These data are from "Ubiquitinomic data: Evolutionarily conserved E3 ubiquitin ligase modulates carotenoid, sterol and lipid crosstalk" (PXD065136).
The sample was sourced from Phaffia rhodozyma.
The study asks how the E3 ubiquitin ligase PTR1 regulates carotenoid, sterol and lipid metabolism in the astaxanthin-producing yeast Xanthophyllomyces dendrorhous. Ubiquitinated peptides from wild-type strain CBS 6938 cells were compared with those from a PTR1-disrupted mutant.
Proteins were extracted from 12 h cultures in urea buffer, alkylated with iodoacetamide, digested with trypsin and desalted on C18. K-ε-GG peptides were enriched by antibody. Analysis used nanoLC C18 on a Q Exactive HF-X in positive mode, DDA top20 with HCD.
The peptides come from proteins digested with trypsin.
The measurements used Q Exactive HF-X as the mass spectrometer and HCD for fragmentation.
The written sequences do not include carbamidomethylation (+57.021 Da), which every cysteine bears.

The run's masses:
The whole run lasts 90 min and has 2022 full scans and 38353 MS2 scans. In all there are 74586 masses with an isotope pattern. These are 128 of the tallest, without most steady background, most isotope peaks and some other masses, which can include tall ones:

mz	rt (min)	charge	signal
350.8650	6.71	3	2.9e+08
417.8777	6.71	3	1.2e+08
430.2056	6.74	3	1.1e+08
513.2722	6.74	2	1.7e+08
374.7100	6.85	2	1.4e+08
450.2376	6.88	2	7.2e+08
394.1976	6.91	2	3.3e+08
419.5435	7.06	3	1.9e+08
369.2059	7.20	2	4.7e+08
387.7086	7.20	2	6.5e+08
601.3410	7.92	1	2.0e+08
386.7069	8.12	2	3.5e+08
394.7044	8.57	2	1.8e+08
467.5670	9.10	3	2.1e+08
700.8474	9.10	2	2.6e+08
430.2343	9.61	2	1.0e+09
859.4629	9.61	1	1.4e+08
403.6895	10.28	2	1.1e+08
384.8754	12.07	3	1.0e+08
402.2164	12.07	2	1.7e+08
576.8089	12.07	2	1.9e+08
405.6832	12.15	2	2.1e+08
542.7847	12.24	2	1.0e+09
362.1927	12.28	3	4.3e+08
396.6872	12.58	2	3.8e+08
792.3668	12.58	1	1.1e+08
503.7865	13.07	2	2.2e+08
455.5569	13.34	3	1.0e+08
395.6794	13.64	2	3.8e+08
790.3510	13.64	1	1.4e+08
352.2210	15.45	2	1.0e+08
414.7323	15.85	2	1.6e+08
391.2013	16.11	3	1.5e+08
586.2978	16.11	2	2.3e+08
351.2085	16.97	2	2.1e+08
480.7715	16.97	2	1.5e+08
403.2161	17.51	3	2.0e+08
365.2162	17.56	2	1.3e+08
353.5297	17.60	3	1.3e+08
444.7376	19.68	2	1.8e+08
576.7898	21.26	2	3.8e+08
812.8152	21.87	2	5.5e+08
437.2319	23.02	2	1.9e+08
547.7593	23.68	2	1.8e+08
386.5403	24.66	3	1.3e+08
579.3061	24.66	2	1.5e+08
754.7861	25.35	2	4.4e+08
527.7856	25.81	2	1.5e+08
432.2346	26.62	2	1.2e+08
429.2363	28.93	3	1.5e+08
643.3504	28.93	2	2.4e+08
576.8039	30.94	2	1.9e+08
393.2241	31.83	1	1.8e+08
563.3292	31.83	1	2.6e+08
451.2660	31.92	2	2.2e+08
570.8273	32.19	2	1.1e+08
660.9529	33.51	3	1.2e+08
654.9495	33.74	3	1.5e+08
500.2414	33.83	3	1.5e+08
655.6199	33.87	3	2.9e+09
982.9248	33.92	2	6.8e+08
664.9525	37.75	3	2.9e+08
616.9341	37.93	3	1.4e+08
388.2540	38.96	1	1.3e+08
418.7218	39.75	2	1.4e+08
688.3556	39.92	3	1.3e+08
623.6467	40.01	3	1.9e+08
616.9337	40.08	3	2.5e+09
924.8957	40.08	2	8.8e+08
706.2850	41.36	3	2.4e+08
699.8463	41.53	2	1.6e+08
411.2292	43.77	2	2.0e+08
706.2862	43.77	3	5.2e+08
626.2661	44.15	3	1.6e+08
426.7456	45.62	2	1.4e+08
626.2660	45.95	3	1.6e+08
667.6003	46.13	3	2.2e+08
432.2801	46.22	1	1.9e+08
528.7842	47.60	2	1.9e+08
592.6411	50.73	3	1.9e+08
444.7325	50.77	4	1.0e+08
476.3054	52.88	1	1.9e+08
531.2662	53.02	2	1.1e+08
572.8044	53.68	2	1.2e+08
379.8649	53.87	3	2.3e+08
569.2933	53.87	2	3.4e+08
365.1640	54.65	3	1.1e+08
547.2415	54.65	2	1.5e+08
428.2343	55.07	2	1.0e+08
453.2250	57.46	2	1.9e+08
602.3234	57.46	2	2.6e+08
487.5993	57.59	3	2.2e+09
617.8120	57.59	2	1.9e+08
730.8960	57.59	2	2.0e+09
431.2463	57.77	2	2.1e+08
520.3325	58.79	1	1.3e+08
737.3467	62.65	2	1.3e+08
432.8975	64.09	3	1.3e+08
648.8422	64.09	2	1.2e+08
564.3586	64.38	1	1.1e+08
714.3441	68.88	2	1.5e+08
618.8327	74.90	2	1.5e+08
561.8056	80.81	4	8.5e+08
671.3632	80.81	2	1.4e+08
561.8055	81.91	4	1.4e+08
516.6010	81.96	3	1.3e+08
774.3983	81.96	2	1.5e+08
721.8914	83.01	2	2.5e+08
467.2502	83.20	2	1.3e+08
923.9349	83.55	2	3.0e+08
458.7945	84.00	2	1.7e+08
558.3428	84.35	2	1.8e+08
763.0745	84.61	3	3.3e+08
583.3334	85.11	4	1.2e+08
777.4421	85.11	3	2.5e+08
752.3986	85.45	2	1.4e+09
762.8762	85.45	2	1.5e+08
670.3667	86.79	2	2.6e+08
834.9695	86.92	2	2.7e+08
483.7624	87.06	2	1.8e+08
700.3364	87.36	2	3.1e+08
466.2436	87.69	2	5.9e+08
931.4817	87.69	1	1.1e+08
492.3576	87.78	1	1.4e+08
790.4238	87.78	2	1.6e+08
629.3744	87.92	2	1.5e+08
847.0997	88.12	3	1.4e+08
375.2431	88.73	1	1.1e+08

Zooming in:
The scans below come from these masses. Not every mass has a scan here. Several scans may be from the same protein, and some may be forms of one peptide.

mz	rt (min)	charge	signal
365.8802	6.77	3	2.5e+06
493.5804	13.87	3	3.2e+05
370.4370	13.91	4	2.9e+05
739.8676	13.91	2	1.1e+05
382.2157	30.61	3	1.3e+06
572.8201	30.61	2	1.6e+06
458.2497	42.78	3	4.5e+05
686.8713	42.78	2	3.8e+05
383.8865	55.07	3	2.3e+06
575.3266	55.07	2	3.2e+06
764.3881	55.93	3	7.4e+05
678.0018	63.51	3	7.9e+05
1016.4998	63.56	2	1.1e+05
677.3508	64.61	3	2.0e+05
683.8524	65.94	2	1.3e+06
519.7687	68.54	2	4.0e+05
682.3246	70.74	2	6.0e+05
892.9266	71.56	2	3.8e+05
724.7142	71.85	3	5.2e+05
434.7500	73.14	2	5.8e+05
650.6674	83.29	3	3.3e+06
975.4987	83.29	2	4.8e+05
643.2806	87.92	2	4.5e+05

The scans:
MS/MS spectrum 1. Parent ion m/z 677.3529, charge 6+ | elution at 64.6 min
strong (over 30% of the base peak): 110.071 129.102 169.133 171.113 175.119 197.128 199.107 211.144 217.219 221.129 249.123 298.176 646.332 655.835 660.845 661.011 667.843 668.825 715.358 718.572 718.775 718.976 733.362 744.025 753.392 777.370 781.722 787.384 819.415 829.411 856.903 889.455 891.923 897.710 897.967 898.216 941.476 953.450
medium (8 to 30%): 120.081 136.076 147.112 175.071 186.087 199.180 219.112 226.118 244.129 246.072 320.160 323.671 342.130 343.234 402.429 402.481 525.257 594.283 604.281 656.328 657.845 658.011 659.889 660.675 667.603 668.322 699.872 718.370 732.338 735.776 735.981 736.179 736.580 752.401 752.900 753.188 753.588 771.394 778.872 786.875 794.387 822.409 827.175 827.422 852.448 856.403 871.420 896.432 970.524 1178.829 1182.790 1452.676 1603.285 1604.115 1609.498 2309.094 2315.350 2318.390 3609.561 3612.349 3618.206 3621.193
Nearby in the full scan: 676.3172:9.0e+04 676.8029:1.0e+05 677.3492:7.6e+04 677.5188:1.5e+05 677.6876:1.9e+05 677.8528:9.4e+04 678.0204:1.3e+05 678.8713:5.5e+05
Fragment annotation: 175.119: y1; 646.332: y6; 323.671: y6^2; 733.362: y7; 896.432: y8; 953.450: y9; 594.283: y11^2; 871.420: y17^2; 744.025: y22^3; 781.722: y23^3; 819.415: y24^3; 889.455: y26^3; 199.107: b2; 298.176: b3; 656.328: b7; 715.358: y7-H2O; 171.113: a2; 110.071: imm. H; 136.076: imm. Y
Call: TPVSSPSVSHSAQKPLLLSSSARPPVSSSPHGYSPVGMSR
Assignment confidence: strong
Source protein: GTPase-activating protein (A0A0F7ST02, Phaffia rhodozyma)

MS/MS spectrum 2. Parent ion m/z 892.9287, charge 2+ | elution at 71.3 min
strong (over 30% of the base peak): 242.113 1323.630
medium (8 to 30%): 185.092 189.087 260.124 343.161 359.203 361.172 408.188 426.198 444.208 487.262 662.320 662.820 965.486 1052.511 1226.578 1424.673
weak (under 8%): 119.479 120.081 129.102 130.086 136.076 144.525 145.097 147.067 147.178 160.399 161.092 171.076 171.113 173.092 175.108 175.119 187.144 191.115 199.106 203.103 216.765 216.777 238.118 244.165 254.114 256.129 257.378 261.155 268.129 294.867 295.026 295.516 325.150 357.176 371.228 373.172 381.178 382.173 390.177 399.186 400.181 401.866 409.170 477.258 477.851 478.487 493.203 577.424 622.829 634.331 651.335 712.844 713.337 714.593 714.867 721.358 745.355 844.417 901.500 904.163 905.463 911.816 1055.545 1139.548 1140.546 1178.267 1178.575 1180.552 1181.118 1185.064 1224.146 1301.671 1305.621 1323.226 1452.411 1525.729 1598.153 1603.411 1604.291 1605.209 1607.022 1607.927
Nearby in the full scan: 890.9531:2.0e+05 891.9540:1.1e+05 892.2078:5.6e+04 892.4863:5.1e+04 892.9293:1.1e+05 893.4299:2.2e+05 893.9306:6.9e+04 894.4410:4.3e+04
Fragment annotation: 175.119: y1; 359.203: y3; 487.262: y5; 634.331: y6; 721.358: y7; 965.486: y9; 1052.511: y10; 1139.548: y11; 1226.578: y12; 1323.630: y13; 662.320: y13^2; 1424.673: y14; 712.844: y14^2; 1525.729: y15; 189.087: b2; 260.124: b3; 361.172: b4; 1305.621: y13-H2O; 171.076: b2-H2O; 242.113: b3-H2O; 343.161: b4-H2O; 444.208: b5-H2O; 161.092: a2; 145.097: internal AT-CO; 171.113: internal TP-CO; 173.092: internal AT; 175.108: internal TT-CO; 185.092: internal PS; 199.106: internal TP; 203.103: internal TT; 238.118: internal APS-H2O; 256.129: internal APS; 373.172: internal TPSS; 120.081: imm. F; 662.820: y13^2 isotope; 1140.546: y11 isotope
Call: TSATTPSSSPFSFGAPSR
Assignment confidence: very strong
Source protein: 1 domain protein (A0A0F7SSN5, Phaffia rhodozyma)

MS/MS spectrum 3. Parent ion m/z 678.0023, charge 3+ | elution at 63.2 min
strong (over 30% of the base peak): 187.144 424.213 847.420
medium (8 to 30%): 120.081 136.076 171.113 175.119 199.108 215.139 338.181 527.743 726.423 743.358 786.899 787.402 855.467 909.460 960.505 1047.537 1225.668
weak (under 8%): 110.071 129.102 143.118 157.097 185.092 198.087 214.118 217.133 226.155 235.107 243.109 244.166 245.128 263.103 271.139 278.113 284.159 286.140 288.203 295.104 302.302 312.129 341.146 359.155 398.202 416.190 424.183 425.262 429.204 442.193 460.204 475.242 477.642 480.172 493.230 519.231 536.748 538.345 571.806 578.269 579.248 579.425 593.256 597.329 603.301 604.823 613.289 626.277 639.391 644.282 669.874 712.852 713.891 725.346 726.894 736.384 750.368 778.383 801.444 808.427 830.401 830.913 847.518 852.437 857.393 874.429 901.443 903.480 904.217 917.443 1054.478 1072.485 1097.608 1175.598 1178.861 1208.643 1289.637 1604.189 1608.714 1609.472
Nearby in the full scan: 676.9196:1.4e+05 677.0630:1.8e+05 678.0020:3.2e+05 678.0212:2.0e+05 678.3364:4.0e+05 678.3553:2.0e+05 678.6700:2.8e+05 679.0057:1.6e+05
Fragment annotation: 175.119: y1; 338.181: y2; 475.242: y3; 603.301: y4; 750.368: y5; 847.420: y6; 424.213: y6^2; 960.505: y7; 1047.537: y8; 1175.598: y9; 1289.637: y10; 786.899: y13^2; 917.443: y16^2; 199.108: b2; 286.140: b3; 460.204: b5; 644.282: b7; 743.358: b8; 857.393: b9; 1072.485: b11; 778.383: y13-NH3^2; 442.193: b5-H2O; 626.277: b7-H2O; 725.346: b8-H2O; 1054.478: b11-H2O; 171.113: a2; 157.097: internal PS-CO; 185.092: internal PS; 214.118: internal VN; 217.133: internal PF-CO; 243.109: internal NQ; 245.128: internal PF; 284.159: internal PSV; 359.155: internal PSSS; 398.202: internal PSVN; 110.071: imm. H; 120.081: imm. F; 136.076: imm. Y; 787.402: y13^2 isotope
Call: TPSSSPSVNQSLPFQHYR
Assignment confidence: very strong
Source protein: GTPase-activating protein (A0A0F7ST02, Phaffia rhodozyma)

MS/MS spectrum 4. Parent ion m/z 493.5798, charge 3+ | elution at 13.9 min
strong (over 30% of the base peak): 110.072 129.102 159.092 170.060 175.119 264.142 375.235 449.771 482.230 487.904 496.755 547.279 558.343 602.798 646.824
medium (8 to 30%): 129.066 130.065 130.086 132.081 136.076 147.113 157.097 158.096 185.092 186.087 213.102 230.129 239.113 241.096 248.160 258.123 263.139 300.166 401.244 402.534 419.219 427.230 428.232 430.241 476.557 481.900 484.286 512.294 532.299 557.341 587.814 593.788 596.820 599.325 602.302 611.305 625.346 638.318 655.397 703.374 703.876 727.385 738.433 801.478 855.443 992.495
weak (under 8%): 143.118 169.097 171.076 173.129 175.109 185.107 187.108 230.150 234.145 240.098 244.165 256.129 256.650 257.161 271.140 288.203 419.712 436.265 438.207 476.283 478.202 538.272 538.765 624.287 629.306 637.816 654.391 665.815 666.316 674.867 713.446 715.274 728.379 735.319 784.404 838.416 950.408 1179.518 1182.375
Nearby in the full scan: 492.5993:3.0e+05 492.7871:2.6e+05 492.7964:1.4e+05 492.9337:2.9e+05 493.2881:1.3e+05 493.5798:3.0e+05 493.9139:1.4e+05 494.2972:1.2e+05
Fragment annotation: 175.119: y1; 288.203: y2; 375.235: y3; 512.294: y4; 256.650: y4^2; 599.325: y5; 300.166: y5^2; 727.385: y6; 855.443: y7; 992.495: y8; 496.755: y8^2; 547.279: y9^2; 611.305: y10^2; 646.824: y11^2; 258.123: b2; 624.287: b5; 838.416: y7-NH3; 419.219: y7-H2O^2; 419.712: y7-NH3^2; 538.272: y9-H2O^2; 538.765: y9-NH3^2; 602.302: y10-H2O^2; 602.798: y10-NH3^2; 637.816: y11-H2O^2; 638.318: y11-NH3^2; 735.319: b6-NH3; 950.408: b8-NH3; 230.129: a2; 487.904: prec-NH3^3; 239.113: internal TH; 438.207: internal AQTH; 110.072: imm. H; 159.092: imm. W
Call: WAQTHQQSHSLR
Assignment confidence: very strong
Source protein: Vacuolar amino acid transporter 3 (A0A0F7SSQ0, Phaffia rhodozyma)

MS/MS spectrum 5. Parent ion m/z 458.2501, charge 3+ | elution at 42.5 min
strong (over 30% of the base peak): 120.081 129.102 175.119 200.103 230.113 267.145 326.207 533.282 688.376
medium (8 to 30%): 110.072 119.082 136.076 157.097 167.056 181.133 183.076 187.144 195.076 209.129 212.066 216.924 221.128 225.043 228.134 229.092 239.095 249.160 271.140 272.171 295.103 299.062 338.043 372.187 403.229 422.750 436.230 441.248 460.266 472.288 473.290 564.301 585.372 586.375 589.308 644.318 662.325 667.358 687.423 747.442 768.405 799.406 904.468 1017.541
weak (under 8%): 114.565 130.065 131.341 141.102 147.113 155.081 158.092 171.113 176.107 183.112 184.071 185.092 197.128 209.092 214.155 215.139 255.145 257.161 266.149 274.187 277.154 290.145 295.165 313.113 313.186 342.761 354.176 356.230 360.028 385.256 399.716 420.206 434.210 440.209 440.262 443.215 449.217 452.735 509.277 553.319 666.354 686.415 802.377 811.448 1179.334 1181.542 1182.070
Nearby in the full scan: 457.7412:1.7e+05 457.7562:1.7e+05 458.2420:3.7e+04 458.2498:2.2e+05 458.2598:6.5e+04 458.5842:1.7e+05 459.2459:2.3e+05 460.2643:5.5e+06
Fragment annotation: 175.119: y1; 436.230: y4; 533.282: y5; 267.145: y5^2; 662.325: y6; 904.468: y7; 452.735: y7^2; 1017.541: y8; 509.277: y8^2; 157.097: b2; 228.134: b3; 158.092: y1-NH3; 644.318: y6-H2O; 564.301: y9-H2O^2; 129.102: a2; 313.186: internal AQI; 120.081: imm. F
Call: GVAQIK[+114.0429]EPGGFR
Assignment confidence: very strong
Source protein: Vacuolar amino acid transporter 3 (A0A0F7SSQ0, Phaffia rhodozyma)
Probably mixed in: NNTLSLPR [z=2] - 229.092: b2; 272.171: y2; 385.256: y3; 472.288: y4; 585.372: y5; 686.415: y6

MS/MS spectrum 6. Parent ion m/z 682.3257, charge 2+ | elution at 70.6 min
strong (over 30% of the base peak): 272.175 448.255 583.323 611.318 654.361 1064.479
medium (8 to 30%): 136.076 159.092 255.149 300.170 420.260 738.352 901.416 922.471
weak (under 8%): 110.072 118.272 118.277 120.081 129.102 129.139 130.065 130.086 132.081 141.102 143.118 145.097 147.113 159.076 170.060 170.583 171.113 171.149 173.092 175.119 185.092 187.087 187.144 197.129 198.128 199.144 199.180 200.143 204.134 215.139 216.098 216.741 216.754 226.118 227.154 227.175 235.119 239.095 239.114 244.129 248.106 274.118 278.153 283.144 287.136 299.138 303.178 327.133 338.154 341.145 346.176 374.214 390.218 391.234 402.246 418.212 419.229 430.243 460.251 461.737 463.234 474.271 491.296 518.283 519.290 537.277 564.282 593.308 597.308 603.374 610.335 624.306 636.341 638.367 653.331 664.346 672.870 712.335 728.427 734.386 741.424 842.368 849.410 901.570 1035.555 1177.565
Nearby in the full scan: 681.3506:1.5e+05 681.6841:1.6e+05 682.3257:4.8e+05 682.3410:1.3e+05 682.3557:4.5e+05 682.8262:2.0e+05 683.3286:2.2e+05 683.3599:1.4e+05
Fragment annotation: 175.119: y1; 303.178: y3; 374.214: y4; 537.277: y5; 624.306: y6; 738.352: y8; 901.416: y9; 1064.479: y10; 1177.565: y11; 300.170: b2; 463.234: b3; 272.175: a2; 136.076: imm. Y; 159.092: imm. W
Call: WIYYGGSYAGAR
Assignment confidence: very strong
Source protein: GPI inositol-deacylase (A0A0F7SEK9, Phaffia rhodozyma)

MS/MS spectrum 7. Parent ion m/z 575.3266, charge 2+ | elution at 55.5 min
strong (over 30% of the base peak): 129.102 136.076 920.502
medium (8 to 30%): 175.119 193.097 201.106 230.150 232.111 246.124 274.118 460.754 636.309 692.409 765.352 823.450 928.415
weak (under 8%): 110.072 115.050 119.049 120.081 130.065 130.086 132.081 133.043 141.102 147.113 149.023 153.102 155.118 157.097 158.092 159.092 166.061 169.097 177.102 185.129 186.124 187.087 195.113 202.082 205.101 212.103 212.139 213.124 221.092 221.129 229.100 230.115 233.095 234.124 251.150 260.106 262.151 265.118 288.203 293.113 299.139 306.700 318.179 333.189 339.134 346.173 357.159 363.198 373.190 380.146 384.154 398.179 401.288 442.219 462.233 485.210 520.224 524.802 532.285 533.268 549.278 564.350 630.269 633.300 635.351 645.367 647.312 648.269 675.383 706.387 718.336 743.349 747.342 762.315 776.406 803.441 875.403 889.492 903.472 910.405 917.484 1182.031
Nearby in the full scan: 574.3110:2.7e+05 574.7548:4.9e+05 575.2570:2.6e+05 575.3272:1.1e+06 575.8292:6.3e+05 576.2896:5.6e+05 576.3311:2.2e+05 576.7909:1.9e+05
Fragment annotation: 175.119: y1; 288.203: y2; 401.288: y3; 564.350: y4; 692.409: y5; 823.450: y6; 920.502: y7; 460.754: y7^2; 524.802: y8^2; 230.150: b2; 158.092: y1-NH3; 675.383: y5-NH3; 903.472: y7-NH3; 212.139: b2-H2O; 213.124: b2-NH3; 357.159: internal PMQ; 520.224: internal PMQY; 136.076: imm. Y
Call: TKPMQYLLR
Assignment confidence: very strong
Source protein: 1 domain protein (A0A0F7SSN5, Phaffia rhodozyma)

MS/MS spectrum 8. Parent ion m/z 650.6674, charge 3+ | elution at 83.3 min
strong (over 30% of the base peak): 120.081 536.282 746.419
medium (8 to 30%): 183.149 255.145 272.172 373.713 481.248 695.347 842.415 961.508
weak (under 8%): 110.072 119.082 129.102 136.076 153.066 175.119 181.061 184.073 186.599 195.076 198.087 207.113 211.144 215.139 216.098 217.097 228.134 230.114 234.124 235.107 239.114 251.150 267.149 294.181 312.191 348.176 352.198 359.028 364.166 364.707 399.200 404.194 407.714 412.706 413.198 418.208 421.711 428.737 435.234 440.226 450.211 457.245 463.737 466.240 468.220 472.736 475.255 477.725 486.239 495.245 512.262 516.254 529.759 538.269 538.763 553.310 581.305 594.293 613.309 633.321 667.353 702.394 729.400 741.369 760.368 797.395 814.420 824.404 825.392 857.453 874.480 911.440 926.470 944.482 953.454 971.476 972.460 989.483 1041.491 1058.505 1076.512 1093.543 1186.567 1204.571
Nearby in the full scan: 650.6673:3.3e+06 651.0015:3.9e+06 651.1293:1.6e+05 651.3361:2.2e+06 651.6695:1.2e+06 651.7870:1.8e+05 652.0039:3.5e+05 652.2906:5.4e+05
Fragment annotation: 175.119: y1; 272.172: y2; 435.234: y3; 536.282: y4; 746.419: y6; 373.713: y6^2; 874.480: y7; 961.508: y8; 230.114: b2; 468.220: b4; 581.305: b5; 695.347: b6; 348.176: b6^2; 842.415: b7; 421.711: b7^2; 989.483: b8; 495.245: b8^2; 1076.512: b9; 538.763: b9^2; 1204.571: b10; 255.145: y2-NH3; 418.208: y3-NH3; 364.707: y6-H2O^2; 857.453: y7-NH3; 428.737: y7-H2O^2; 944.482: y8-NH3; 450.211: b4-H2O; 824.404: b7-H2O; 825.392: b7-NH3; 412.706: b7-H2O^2; 413.198: b7-NH3^2; 971.476: b8-H2O; 972.460: b8-NH3; 486.239: b8-H2O^2; 1058.505: b9-H2O; 529.759: b9-H2O^2; 1186.567: b10-H2O; 440.226: a4; 553.310: a5; 667.353: a6; 814.420: a7; 183.149: internal PI-CO; 198.087: internal SQ-H2O; 207.113: internal FS-CO; 211.144: internal PI; 215.139: internal IT; 216.098: internal SQ; 217.097: internal FS-H2O; 228.134: internal LN; 235.107: internal FS; 239.114: internal TH; 251.150: internal HL; 294.181: internal PIT-H2O; 312.191: internal PIT; 352.198: internal THL; 466.240: internal THLN; 475.255: internal PITY; 512.262: internal HLNF; 110.072: imm. H; 120.081: imm. F; 136.076: imm. Y
Call: TQTHLNFFSQPITYPR
Assignment confidence: very strong
Source protein: GTPase-activating protein (A0A0F7ST02, Phaffia rhodozyma)

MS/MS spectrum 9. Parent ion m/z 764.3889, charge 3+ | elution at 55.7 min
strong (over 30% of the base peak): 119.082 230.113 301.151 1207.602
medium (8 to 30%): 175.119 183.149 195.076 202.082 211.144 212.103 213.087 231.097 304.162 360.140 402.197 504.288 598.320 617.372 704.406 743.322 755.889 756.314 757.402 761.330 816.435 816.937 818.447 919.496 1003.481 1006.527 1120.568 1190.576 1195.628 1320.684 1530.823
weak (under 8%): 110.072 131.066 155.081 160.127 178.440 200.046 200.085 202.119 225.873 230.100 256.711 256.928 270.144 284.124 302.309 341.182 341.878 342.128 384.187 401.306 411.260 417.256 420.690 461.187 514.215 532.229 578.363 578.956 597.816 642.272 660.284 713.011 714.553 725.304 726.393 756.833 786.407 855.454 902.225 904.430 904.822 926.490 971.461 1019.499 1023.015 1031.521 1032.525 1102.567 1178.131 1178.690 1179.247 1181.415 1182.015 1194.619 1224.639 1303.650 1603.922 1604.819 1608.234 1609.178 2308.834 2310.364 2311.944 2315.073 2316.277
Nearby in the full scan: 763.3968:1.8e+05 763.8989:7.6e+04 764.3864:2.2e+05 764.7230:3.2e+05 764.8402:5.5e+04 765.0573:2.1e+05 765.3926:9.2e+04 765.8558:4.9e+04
Fragment annotation: 175.119: y1; 417.256: y2; 504.288: y3; 617.372: y4; 704.406: y5; 818.447: y6; 919.496: y7; 1006.527: y8; 1120.568: y9; 1207.602: y10; 1320.684: y11; 1530.823: y13; 816.435: y14^2; 1031.521: y18^2; 230.113: b2; 301.151: b3; 402.197: b4; 660.284: b6; 761.330: b7; 971.461: b9; 1102.567: y9-H2O; 1190.576: y10-NH3; 1303.650: y11-NH3; 757.402: y13-NH3^2; 1023.015: y18-NH3^2; 212.103: b2-H2O; 213.087: b2-NH3; 284.124: b3-NH3; 384.187: b4-H2O; 514.215: b5-NH3; 642.272: b6-H2O; 743.322: b7-H2O; 202.119: a2; 183.149: internal PL-CO; 202.082: internal SN; 211.144: internal PL; 231.097: internal TE; 342.128: internal TEE-H2O; 360.140: internal TEE; 411.260: internal PLLS; 461.187: internal TEET; 816.937: y14^2 isotope
Call: TQATEETPLLSNSTNSLSK[+114.0429]R
Assignment confidence: very strong
Source protein: Vacuolar amino acid transporter 3 (A0A0F7SSQ0, Phaffia rhodozyma)

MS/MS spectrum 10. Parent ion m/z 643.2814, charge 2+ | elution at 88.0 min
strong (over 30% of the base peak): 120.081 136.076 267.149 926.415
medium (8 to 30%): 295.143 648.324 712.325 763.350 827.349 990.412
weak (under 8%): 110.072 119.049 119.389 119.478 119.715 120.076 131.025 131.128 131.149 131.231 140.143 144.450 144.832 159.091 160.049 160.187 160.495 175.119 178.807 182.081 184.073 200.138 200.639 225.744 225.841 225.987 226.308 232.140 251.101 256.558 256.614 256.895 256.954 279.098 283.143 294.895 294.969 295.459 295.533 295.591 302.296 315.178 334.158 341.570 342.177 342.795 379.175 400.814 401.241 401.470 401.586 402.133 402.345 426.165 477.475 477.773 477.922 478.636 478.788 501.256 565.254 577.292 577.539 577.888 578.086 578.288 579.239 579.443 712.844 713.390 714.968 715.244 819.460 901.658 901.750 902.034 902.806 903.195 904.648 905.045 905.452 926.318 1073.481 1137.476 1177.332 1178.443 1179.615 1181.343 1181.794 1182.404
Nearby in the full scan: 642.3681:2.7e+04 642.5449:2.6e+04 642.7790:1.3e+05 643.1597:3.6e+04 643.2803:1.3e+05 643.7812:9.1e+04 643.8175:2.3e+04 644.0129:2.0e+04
Fragment annotation: 175.119: y1; 232.140: y2; 379.175: y3; 565.254: y4; 712.325: y5; 827.349: y6; 990.412: y7; 1137.476: y8; 295.143: b2; 315.178: y3-CH4SO; 501.256: y4-CH4SO; 648.324: y5-CH4SO; 763.350: y6-CH4SO; 926.415: y7-CH4SO; 1073.481: y8-CH4SO; 267.149: a2; 251.101: internal YD-CO; 279.098: internal YD; 426.165: internal FYD; 120.081: imm. F; 136.076: imm. Y; 159.091: imm. W
Call: FFYDFWM[+15.9949]GR isolated at M+1
Assignment confidence: very strong
Source protein: Delta(14)-sterol reductase ERG24 (A0A0F7SXJ7, Phaffia rhodozyma)

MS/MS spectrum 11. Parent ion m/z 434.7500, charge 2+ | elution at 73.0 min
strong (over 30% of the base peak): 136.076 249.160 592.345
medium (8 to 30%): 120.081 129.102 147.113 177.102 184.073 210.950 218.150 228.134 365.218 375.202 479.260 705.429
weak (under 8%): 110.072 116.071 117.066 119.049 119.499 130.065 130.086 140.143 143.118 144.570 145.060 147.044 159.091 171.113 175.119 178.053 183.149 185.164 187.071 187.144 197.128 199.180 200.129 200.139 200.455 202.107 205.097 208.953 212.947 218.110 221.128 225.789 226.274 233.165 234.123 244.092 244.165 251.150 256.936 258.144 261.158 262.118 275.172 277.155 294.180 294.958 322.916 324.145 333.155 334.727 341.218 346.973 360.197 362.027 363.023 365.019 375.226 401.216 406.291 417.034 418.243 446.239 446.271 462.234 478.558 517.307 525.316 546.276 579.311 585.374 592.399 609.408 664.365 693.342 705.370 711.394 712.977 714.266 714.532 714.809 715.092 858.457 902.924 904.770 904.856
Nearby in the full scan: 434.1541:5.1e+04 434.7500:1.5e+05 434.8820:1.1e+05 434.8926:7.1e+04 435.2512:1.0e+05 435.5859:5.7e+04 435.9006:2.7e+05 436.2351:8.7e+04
Fragment annotation: 147.113: y1; 218.150: y2; 365.218: y3; 479.260: y4; 592.345: y5; 705.429: y6; 277.155: b2; 129.102: y1-H2O; 130.086: y1-NH3; 200.139: y2-H2O; 462.234: y4-NH3; 249.160: a2; 228.134: internal LN; 234.123: internal NF-CO; 262.118: internal NF; 333.155: internal NFA; 341.218: internal LLN; 375.202: internal LNF; 446.239: internal LNFA; 120.081: imm. F; 136.076: imm. Y
Call: YLLNFAK
Assignment confidence: very strong
Source protein: DNA sliding clamp PCNA (A0A0F7SJ74, Phaffia rhodozyma)

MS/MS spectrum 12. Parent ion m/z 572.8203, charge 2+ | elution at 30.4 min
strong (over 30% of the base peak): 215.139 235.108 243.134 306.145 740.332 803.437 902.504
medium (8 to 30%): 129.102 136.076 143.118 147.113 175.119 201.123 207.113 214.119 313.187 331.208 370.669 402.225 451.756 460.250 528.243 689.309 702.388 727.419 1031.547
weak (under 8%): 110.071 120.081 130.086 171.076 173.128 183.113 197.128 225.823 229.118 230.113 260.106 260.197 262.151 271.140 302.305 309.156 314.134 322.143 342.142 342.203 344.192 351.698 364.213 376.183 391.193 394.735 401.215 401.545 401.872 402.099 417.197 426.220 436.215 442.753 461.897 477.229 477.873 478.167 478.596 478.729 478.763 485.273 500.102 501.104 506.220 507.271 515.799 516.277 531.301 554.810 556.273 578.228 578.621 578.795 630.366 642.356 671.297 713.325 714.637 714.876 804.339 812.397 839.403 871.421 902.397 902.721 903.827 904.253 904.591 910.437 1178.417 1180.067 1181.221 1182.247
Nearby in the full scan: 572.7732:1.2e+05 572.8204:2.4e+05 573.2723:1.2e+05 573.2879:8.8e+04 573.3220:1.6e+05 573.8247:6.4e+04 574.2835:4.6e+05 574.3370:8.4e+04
Fragment annotation: 175.119: y1; 331.208: y3; 460.250: y4; 702.388: y5; 351.698: y5^2; 803.437: y6; 402.225: y6^2; 902.504: y7; 451.756: y7^2; 1031.547: y8; 516.277: y8^2; 243.134: b2; 342.203: b3; 442.753: y7-H2O^2; 507.271: y8-H2O^2; 215.139: a2; 173.128: internal VT-CO; 183.113: internal VT-H2O; 201.123: internal VT; 229.118: internal EV; 344.192: internal TK[+114.0429]
Call: IEVTK[+114.0429]EGVR
Assignment confidence: very strong
Source protein: DNA sliding clamp PCNA (A0A0F7SJ74, Phaffia rhodozyma)

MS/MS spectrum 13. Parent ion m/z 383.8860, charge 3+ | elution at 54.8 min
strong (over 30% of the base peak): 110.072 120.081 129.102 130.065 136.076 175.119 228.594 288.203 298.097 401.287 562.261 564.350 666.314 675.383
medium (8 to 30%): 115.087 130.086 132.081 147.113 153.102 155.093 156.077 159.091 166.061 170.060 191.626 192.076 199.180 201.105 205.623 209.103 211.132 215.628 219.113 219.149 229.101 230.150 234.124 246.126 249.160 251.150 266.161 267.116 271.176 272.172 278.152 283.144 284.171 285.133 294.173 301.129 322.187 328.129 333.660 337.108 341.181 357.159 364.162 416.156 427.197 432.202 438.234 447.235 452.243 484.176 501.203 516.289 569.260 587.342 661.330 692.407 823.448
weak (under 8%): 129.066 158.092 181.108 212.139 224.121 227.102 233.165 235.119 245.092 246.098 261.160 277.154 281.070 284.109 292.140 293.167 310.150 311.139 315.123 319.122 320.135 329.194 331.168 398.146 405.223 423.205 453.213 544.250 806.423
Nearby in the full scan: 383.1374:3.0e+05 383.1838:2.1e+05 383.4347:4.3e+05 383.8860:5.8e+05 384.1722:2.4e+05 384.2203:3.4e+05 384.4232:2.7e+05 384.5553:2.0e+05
Same neutral mass as scan 7, at another charge. The peaks in common include that scan's b2, y1, y2, y3, y4, y5 and y6.
Fragment annotation: 175.119: y1; 288.203: y2; 401.287: y3; 564.350: y4; 692.407: y5; 823.448: y6; 230.150: b2; 158.092: y1-NH3; 271.176: y2-NH3; 675.383: y5-NH3; 806.423: y6-NH3; 452.243: y7-NH3^2; 516.289: y8-NH3^2; 212.139: b2-H2O; 357.159: internal PMQ; 136.076: imm. Y
Call: TKPMQYLLR
Assignment confidence: very strong
Source protein: 1 domain protein (A0A0F7SSN5, Phaffia rhodozyma)
Probably mixed in: TAHLFYMPHCPR [z=4] - 272.172: y2; 310.150: b3; 432.202: y3; 569.260: y4; 666.314: y5

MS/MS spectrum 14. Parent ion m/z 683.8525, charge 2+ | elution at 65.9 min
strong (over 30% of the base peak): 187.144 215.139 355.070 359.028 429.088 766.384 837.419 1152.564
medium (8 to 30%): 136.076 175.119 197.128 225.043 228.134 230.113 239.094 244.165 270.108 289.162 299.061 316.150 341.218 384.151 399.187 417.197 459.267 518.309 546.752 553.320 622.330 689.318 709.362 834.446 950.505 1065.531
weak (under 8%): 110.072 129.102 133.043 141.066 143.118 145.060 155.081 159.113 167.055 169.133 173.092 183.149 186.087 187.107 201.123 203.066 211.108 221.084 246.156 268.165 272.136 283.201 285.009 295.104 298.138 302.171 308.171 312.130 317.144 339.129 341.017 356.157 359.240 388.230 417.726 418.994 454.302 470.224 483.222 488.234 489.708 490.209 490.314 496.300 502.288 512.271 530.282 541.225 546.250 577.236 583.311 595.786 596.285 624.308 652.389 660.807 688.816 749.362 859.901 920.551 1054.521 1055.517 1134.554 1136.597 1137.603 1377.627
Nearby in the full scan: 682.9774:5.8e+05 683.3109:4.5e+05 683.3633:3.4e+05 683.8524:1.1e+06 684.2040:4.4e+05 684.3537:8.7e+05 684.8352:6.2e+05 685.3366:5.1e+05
Fragment annotation: 175.119: y1; 289.162: y2; 388.230: y3; 459.267: y4; 622.330: y5; 709.362: y6; 766.384: y7; 837.419: y8; 950.505: y9; 1065.531: y10; 1152.564: y11; 215.139: b2; 302.171: b3; 417.197: b4; 530.282: b5; 272.136: y2-NH3; 749.362: y7-NH3; 1134.554: y11-H2O; 197.128: b2-H2O; 399.187: b4-H2O; 512.271: b5-H2O; 583.311: b6-H2O; 187.144: a2; 502.288: a5; 145.060: internal GS; 201.123: internal LS; 203.066: internal SD; 298.138: internal LSD-H2O; 316.150: internal LSD; 136.076: imm. Y
Call: TLSDLAGSYAVNR
Assignment confidence: very strong
Source protein: 1 domain protein (A0A0F7SSN5, Phaffia rhodozyma)

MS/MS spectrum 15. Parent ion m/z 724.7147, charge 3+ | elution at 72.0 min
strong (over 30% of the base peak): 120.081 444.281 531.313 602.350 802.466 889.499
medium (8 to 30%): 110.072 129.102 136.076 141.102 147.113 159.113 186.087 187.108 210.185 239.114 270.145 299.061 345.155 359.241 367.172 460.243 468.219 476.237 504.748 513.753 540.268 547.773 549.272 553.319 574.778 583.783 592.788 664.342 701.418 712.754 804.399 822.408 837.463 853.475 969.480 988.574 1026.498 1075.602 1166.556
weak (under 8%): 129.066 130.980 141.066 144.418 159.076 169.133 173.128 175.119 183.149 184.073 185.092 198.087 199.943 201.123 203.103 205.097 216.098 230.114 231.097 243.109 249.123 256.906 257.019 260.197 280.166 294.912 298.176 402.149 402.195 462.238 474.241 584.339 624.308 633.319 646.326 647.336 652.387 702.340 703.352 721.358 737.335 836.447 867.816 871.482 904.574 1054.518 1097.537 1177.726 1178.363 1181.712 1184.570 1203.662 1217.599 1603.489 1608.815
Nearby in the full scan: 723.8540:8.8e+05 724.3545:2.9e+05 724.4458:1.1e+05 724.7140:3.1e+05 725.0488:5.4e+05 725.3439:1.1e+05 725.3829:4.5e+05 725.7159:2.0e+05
Fragment annotation: 147.113: y1; 260.197: y2; 444.281: y4; 531.313: y5; 602.350: y6; 701.418: y7; 802.466: y8; 889.499: y9; 988.574: y10; 1075.602: y11; 1203.662: y13; 230.114: b2; 367.172: b3; 468.219: b4; 664.342: b6; 721.358: b7; 822.408: b8; 969.480: b9; 1026.498: b10; 513.753: b10^2; 1097.537: b11; 549.272: b11^2; 1184.570: b12; 592.788: b12^2; 129.102: y1-H2O; 584.339: y6-H2O; 871.482: y9-H2O; 646.326: b6-H2O; 703.352: b7-H2O; 804.399: b8-H2O; 476.237: b9-H2O^2; 504.748: b10-H2O^2; 540.268: b11-H2O^2; 1166.556: b12-H2O; 583.783: b12-H2O^2; 633.319: b13-H2O^2; 129.066: internal GA; 141.066: internal GT-H2O; 159.076: internal GT; 159.113: internal SV-CO; 173.128: internal TV-CO; 185.092: internal SP; 187.108: internal SV; 198.087: internal GAS-H2O; 201.123: internal TV; 205.097: internal FG; 216.098: internal GAS; 239.114: internal HT; 249.123: internal TF; 280.166: internal TPV-H2O; 298.176: internal TPV; 110.072: imm. H; 120.081: imm. F
Call: TQHTPVGTFGASVSTVASPSLK
Assignment confidence: very strong
Source protein: GTPase-activating protein (A0A0F7ST02, Phaffia rhodozyma)

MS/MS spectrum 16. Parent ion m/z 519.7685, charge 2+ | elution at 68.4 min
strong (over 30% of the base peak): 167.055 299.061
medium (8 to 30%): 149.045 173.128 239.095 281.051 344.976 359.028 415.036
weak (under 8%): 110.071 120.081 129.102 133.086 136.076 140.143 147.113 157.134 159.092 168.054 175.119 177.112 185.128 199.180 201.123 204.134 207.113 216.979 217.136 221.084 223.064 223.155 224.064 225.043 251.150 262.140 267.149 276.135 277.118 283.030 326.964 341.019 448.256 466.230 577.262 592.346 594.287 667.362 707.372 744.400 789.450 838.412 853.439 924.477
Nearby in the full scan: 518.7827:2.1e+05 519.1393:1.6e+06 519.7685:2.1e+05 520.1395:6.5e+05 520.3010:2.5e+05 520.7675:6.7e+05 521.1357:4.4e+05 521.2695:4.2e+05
Fragment annotation: 147.113: y1; 262.140: y2; 466.230: y4; 594.287: y5; 707.372: y6; 838.412: y7; 201.123: b2; 129.102: y1-H2O; 577.262: y5-NH3; 173.128: a2; 120.081: imm. F
Call: SIMLQGFDK
Assignment confidence: strong
Source protein: 1 domain protein (A0A0F7SSN5, Phaffia rhodozyma)

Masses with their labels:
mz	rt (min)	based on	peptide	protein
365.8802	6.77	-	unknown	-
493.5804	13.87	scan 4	WAQTHQQSHSLR	Vacuolar amino acid transporter 3 (A0A0F7SSQ0)
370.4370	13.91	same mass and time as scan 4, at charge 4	WAQTHQQSHSLR	Vacuolar amino acid transporter 3 (A0A0F7SSQ0)
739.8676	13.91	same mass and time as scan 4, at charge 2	WAQTHQQSHSLR	Vacuolar amino acid transporter 3 (A0A0F7SSQ0)
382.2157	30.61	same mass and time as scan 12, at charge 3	IEVTK[+114.0429]EGVR	DNA sliding clamp PCNA (A0A0F7SJ74)
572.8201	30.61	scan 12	IEVTK[+114.0429]EGVR	DNA sliding clamp PCNA (A0A0F7SJ74)
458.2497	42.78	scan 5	GVAQIK[+114.0429]EPGGFR	Vacuolar amino acid transporter 3 (A0A0F7SSQ0)
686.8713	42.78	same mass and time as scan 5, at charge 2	GVAQIK[+114.0429]EPGGFR	Vacuolar amino acid transporter 3 (A0A0F7SSQ0)
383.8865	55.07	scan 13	TKPMQYLLR	1 domain protein (A0A0F7SSN5)
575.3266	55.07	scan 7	TKPMQYLLR	1 domain protein (A0A0F7SSN5)
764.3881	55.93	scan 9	TQATEETPLLSNSTNSLSK[+114.0429]R	Vacuolar amino acid transporter 3 (A0A0F7SSQ0)
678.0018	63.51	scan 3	TPSSSPSVNQSLPFQHYR	GTPase-activating protein (A0A0F7ST02)
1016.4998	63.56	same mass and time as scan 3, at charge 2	TPSSSPSVNQSLPFQHYR	GTPase-activating protein (A0A0F7ST02)
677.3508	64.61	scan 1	TPVSSPSVSHSAQKPLLLSSSARPPVSSSPHGYSPVGMSR	GTPase-activating protein (A0A0F7ST02)
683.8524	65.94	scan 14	TLSDLAGSYAVNR	1 domain protein (A0A0F7SSN5)
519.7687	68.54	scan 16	SIMLQGFDK	1 domain protein (A0A0F7SSN5)
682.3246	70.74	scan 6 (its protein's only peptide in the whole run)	WIYYGGSYAGAR	GPI inositol-deacylase (A0A0F7SEK9) (rests on one peptide)
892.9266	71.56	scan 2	TSATTPSSSPFSFGAPSR	1 domain protein (A0A0F7SSN5)
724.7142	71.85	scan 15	TQHTPVGTFGASVSTVASPSLK	GTPase-activating protein (A0A0F7ST02)
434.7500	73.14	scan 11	YLLNFAK	DNA sliding clamp PCNA (A0A0F7SJ74)
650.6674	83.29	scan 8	TQTHLNFFSQPITYPR	GTPase-activating protein (A0A0F7ST02)
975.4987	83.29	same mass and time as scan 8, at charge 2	TQTHLNFFSQPITYPR	GTPase-activating protein (A0A0F7ST02)
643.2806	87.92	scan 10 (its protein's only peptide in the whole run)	FFYDFWM[+15.9949]GR isolated at M+1	Delta(14)-sterol reductase ERG24 (A0A0F7SXJ7) (rests on one peptide)

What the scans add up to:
- Scans 1, 3, 8 and 15: 4 peptides of GTPase-activating protein (A0A0F7ST02, Phaffia rhodozyma). These scans cover residues 114-129, 764-803 and 1077-1116 of its 1222 residues.
- Scans 2, 7, 13, 14 and 16: 4 peptides of 1 domain protein (A0A0F7SSN5, Phaffia rhodozyma). These scans cover residues 400-412, 613-630 and 835-852 of its 875 residues.
- Scans 4, 5 and 9: 3 peptides of Vacuolar amino acid transporter 3 (A0A0F7SSQ0, Phaffia rhodozyma). These scans cover residues 232-243, 262-273 and 331-350 of its 757 residues.
- Scans 11 and 12: 2 peptides of DNA sliding clamp PCNA (A0A0F7SJ74, Phaffia rhodozyma). These scans cover residues 160-168 and 328-334 of its 374 residues.